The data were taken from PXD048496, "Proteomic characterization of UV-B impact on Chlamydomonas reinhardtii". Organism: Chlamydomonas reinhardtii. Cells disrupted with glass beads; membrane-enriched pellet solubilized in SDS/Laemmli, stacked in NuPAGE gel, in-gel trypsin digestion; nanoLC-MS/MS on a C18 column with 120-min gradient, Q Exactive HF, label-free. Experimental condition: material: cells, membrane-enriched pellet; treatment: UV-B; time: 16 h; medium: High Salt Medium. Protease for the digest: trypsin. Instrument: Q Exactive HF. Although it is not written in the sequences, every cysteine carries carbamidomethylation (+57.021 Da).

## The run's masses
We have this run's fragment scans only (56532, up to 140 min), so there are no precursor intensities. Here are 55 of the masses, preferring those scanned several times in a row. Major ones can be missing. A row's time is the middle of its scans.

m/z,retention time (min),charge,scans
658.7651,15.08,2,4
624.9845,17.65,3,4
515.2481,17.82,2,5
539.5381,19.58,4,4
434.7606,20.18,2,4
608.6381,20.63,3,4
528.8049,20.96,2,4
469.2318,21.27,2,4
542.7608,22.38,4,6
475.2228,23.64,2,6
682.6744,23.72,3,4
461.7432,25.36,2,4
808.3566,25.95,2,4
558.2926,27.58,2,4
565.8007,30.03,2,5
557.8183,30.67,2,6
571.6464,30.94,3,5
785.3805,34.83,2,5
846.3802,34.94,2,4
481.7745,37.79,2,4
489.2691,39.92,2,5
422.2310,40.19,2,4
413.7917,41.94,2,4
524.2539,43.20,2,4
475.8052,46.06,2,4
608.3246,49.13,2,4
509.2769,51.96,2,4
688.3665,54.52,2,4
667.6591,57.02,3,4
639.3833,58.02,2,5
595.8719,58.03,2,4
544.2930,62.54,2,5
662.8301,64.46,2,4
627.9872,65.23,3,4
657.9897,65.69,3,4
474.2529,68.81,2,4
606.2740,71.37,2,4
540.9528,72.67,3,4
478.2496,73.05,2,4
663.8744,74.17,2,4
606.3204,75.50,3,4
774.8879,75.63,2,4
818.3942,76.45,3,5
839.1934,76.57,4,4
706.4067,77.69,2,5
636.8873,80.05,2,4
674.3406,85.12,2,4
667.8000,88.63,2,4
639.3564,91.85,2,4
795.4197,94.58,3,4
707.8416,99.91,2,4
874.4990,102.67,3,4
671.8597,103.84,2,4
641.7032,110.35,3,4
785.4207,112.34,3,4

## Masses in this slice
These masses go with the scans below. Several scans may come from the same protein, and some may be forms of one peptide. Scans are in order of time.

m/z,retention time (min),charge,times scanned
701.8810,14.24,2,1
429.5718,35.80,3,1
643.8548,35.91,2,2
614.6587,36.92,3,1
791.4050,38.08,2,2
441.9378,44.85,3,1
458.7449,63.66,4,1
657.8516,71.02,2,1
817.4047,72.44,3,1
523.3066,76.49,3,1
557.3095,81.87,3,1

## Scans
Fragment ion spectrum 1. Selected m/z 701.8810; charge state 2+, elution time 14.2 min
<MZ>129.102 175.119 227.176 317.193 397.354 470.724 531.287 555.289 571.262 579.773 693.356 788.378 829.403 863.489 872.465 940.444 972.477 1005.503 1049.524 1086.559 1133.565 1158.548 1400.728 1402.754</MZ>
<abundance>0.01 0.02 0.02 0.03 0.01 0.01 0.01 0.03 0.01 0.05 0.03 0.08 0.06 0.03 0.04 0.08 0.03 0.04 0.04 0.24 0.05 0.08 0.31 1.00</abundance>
Assignments: {"y1": 175.12, "y3": 317.19, "y5": 531.29, "y9": 1005.50, "y10": 1133.57, "b7": 872.47, "b9": 1086.56, "precursor-NH3++": 693.36, "precursor": 1402.75}
Sequence: LRQFQQAVDAAR - very likely
Protein: Clathrin heavy chain (CHLRE_02g101400v5, A0A2K3E2B8)

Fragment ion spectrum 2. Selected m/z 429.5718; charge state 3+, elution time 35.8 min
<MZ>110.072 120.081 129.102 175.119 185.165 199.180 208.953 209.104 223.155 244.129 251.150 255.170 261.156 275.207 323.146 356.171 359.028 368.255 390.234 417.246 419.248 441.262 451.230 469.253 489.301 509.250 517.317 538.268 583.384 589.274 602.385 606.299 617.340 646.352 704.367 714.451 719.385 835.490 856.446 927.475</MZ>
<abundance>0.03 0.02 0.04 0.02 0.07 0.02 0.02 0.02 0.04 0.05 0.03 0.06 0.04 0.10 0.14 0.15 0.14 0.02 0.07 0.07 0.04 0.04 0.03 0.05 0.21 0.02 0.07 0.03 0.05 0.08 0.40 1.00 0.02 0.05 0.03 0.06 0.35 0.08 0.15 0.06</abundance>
Assignments: {"y1": 175.12, "y4": 509.25, "y5": 606.30, "y6": 719.39, "y7": 856.45, "y8": 927.48, "y5-NH3": 589.27, "a2": 185.17, "internal-AH": 209.10, "internal-HL-CO": 223.16, "internal-HL": 251.15, "internal-FAH": 356.17, "internal-LFAH": 469.25, "immonium H": 110.07, "immonium F": 120.08}
Sequence: VLFAHLPNYGR - near certain
Protein: Clathrin heavy chain (CHLRE_02g101400v5, A0A2K3E2B8)

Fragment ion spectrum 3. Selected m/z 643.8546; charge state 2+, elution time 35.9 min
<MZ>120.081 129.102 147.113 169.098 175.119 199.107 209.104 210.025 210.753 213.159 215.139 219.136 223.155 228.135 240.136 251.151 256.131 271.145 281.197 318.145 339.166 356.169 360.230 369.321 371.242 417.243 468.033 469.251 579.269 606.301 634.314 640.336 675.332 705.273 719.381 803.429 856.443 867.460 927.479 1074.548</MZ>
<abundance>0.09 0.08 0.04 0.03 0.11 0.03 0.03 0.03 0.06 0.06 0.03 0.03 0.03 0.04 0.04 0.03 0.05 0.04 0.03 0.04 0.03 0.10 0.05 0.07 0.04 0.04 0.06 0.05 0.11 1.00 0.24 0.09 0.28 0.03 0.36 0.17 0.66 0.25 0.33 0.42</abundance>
The same neutral mass as scan 2, at another charge and at about the same time. Shared peaks include scan 2's y1, y5, y6, y7 and y8.
Assignments: {"y1": 175.12, "y5": 606.30, "y6": 719.38, "y7": 856.44, "y8": 927.48, "y9": 1074.55, "b2": 213.16, "b3": 360.23, "internal-AH": 209.10, "internal-HL-CO": 223.16, "internal-HL": 251.15, "internal-FAH": 356.17, "immonium F": 120.08}
Sequence: VLFAHLPNYGR - near certain
Protein: Clathrin heavy chain (CHLRE_02g101400v5, A0A2K3E2B8)

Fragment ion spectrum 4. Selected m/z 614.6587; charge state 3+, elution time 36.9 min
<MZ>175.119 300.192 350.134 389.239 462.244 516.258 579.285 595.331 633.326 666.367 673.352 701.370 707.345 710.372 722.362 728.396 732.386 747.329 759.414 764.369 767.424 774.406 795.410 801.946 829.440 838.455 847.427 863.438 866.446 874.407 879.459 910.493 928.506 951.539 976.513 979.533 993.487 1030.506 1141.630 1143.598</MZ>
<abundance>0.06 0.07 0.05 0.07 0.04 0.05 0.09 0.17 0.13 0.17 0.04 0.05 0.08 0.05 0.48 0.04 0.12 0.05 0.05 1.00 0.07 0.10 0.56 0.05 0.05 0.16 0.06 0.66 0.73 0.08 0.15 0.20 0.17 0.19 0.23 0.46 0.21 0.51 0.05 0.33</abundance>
Assignments: {"y1": 175.12, "y4": 579.29, "y5": 707.35, "y6": 764.37, "y7": 863.44, "y8": 976.51, "b6": 595.33, "b7": 666.37, "b8": 795.41, "b9": 866.45, "b10": 979.53, "a9": 838.46, "a10": 951.54}
Sequence: RGNLPGAEALVGQQFER - near certain
Protein: Clathrin heavy chain (CHLRE_02g101400v5, A0A2K3E2B8)

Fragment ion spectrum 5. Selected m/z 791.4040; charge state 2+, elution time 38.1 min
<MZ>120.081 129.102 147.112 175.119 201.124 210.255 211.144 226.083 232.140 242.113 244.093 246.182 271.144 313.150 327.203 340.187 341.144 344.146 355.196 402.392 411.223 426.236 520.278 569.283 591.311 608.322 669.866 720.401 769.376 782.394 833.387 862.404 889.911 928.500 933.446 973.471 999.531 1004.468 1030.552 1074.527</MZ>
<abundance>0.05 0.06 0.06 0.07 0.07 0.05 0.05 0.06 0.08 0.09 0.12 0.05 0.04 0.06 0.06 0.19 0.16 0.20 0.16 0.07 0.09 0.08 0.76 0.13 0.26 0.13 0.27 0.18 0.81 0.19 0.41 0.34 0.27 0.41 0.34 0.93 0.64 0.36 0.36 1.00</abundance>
Assignments: {"y1": 147.11, "y2": 246.18, "y7": 720.40, "y9": 928.50, "y10": 999.53, "y13++": 669.87, "b2": 244.09, "b3": 341.14, "b8": 862.40, "b9": 933.45, "b10": 1004.47, "y1-H2O": 129.10, "b2-H2O": 226.08, "a3": 313.15, "precursor-H2O++": 782.39, "internal-PLE": 340.19, "internal-PLEA": 411.22, "immonium F": 120.08}
Sequence: (fo)-SQPLEAHAAAFANVK - very likely
Protein: Clathrin heavy chain (CHLRE_02g101400v5, A0A2K3E2B8)

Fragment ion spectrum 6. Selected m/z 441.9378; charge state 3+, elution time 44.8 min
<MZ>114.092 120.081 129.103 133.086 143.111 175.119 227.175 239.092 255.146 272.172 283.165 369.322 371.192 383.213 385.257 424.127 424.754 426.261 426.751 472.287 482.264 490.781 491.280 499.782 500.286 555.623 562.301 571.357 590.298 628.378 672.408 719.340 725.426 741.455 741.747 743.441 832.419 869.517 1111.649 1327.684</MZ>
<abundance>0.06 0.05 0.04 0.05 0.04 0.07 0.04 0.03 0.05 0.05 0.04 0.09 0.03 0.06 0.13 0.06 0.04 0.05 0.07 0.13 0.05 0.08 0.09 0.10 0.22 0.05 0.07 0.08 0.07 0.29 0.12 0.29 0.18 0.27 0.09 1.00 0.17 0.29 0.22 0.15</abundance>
Assignments: {"y1": 175.12, "y2": 272.17, "y3": 385.26, "y4": 500.29, "y5": 628.38, "y6": 741.46, "y7": 869.52, "y8++": 499.78, "y9": 1111.65, "y2-NH3": 255.15, "y4-H2O": 482.26, "y7-H2O++": 426.26, "y7-NH3++": 426.75, "y8-H2O++": 490.78, "y8-NH3++": 491.28, "internal-LEQ": 371.19}
Sequence: VLLEQLKDLPR - near certain
Protein: Clathrin heavy chain (CHLRE_02g101400v5, A0A2K3E2B8)

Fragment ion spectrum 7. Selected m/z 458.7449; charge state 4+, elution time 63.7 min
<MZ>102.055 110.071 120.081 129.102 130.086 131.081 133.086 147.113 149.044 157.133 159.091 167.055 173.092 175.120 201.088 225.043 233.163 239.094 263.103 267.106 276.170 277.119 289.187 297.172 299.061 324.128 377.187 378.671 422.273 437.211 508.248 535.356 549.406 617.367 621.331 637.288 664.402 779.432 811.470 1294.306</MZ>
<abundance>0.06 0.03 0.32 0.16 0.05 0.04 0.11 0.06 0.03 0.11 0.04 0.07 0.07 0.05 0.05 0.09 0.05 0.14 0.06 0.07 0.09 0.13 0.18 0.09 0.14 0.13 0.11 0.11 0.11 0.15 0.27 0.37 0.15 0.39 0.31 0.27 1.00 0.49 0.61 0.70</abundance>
Assignments: {"y1": 147.11, "y3": 422.27, "y4": 535.36, "y5": 664.40, "y6": 811.47, "b5": 508.25, "b6": 621.33, "y1-H2O": 129.10, "y1-NH3": 130.09, "a2": 157.13, "internal-AE-CO": 173.09, "internal-AE": 201.09, "internal-EH": 267.11, "internal-FK": 276.17, "internal-EHG": 324.13, "internal-IEHG": 437.21, "immonium E": 102.06, "immonium H": 110.07, "immonium F": 120.08}
Sequence: AIEHGLAEEAFEIFKK - very likely
Protein: Clathrin heavy chain (CHLRE_02g101400v5, A0A2K3E2B8)

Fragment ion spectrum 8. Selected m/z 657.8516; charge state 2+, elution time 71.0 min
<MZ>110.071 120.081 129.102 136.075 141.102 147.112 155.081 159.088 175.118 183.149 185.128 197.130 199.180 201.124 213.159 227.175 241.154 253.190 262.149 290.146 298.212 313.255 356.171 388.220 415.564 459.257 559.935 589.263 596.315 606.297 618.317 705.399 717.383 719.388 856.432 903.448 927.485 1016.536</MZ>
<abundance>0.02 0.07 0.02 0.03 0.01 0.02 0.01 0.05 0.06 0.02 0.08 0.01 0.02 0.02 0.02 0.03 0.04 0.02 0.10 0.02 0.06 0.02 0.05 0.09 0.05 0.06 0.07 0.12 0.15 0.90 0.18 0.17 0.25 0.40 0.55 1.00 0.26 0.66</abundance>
Against scan 3, this peptide measures about 27.99 Da heavier. Shared peaks include that scan's y1, y5, y6, y7 and y8. Shifted by that mass: scan 3's b2 to 241.15, b3 to 388.22.
Assignments: {"y1": 175.12, "y5": 606.30, "y6": 719.39, "y7": 856.43, "y8": 927.49, "b2": 241.15, "b3": 388.22, "b4": 459.26, "b5": 596.32, "y5-NH3": 589.26, "a2": 213.16, "internal-FAH": 356.17, "immonium H": 110.07, "immonium F": 120.08, "immonium Y": 136.08}
Sequence: (fo)-VLFAHLPNYGR - very likely
Protein: Clathrin heavy chain (CHLRE_02g101400v5, A0A2K3E2B8)

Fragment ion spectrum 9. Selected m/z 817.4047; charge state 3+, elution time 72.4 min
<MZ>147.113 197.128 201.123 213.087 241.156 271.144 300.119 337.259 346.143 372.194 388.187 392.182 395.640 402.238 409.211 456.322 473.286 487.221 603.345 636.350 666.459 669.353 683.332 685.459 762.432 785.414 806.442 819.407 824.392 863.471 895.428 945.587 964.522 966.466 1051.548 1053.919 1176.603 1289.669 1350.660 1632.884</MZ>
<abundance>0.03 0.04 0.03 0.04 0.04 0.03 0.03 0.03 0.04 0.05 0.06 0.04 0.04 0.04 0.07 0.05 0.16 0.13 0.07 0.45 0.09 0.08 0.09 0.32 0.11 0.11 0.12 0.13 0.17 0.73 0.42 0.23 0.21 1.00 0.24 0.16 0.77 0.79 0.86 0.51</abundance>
Assignments: {"y4": 473.29, "y5": 636.35, "y7": 806.44, "y8": 863.47, "y9": 964.52, "y10": 1051.55, "y13": 1350.66, "b2": 201.12, "internal-SPD": 300.12}
Sequence: ISPDPVFLACPSDSTGGIYAINR - very likely
Protein: Clathrin heavy chain (CHLRE_02g101400v5, A0A2K3E2B8)

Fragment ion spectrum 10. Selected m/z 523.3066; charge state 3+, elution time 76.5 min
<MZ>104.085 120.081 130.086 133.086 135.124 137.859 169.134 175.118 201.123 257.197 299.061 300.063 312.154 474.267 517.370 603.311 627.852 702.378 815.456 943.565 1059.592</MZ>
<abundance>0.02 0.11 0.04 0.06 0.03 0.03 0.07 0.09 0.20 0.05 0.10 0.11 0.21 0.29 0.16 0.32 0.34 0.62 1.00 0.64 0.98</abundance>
Assignments: {"y1": 175.12, "y4": 474.27, "y5": 603.31, "y6": 702.38, "y7": 815.46, "y8": 943.57, "y11++": 627.85, "b2": 201.12, "internal-PVD": 312.15}
Sequence: SLLPVDKLVEAVER - near certain
Protein: Clathrin heavy chain (CHLRE_02g101400v5, A0A2K3E2B8)

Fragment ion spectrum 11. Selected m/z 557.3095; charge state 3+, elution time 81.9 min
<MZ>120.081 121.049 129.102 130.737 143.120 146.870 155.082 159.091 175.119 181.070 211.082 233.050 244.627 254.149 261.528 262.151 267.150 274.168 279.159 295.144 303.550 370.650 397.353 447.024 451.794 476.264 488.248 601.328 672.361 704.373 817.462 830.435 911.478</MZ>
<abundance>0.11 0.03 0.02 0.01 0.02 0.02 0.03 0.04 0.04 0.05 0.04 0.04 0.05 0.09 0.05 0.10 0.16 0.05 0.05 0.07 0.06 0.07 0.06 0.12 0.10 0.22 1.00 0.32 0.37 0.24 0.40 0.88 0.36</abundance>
Assignments: {"y1": 175.12, "y2": 262.15, "y4": 488.25, "y4++": 244.63, "y5": 601.33, "y6": 672.36, "y8": 830.44, "b3-H2O": 254.15}
Sequence: ASLIEQVVGTALPESR - very likely
Protein: Clathrin heavy chain (CHLRE_02g101400v5, A0A2K3E2B8)

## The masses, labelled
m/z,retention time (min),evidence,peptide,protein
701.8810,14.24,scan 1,LRQFQQAVDAAR,Clathrin heavy chain (A0A2K3E2B8)
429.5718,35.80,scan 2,VLFAHLPNYGR,Clathrin heavy chain (A0A2K3E2B8)
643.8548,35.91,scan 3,VLFAHLPNYGR,Clathrin heavy chain (A0A2K3E2B8)
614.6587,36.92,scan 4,RGNLPGAEALVGQQFER,Clathrin heavy chain (A0A2K3E2B8)
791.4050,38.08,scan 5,(fo)-SQPLEAHAAAFANVK,Clathrin heavy chain (A0A2K3E2B8)
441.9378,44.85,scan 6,VLLEQLKDLPR,Clathrin heavy chain (A0A2K3E2B8)
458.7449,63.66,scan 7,AIEHGLAEEAFEIFKK,Clathrin heavy chain (A0A2K3E2B8)
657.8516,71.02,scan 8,(fo)-VLFAHLPNYGR,Clathrin heavy chain (A0A2K3E2B8)
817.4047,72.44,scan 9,ISPDPVFLACPSDSTGGIYAINR,Clathrin heavy chain (A0A2K3E2B8)
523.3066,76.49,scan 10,SLLPVDKLVEAVER,Clathrin heavy chain (A0A2K3E2B8)
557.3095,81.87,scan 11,ASLIEQVVGTALPESR,Clathrin heavy chain (A0A2K3E2B8)

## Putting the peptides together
- Scans 1, 2, 3, 4, 5, 6, 7, 8, 9, 10 and 11: 9 peptides of Clathrin heavy chain (CHLRE_02g101400v5, A0A2K3E2B8). These scans cover residues 199-213, 308-330, 364-380, 849-862, 979-994, 1070-1085, 1095-1105, 1227-1237 and 1245-1256 of its 1711 residues.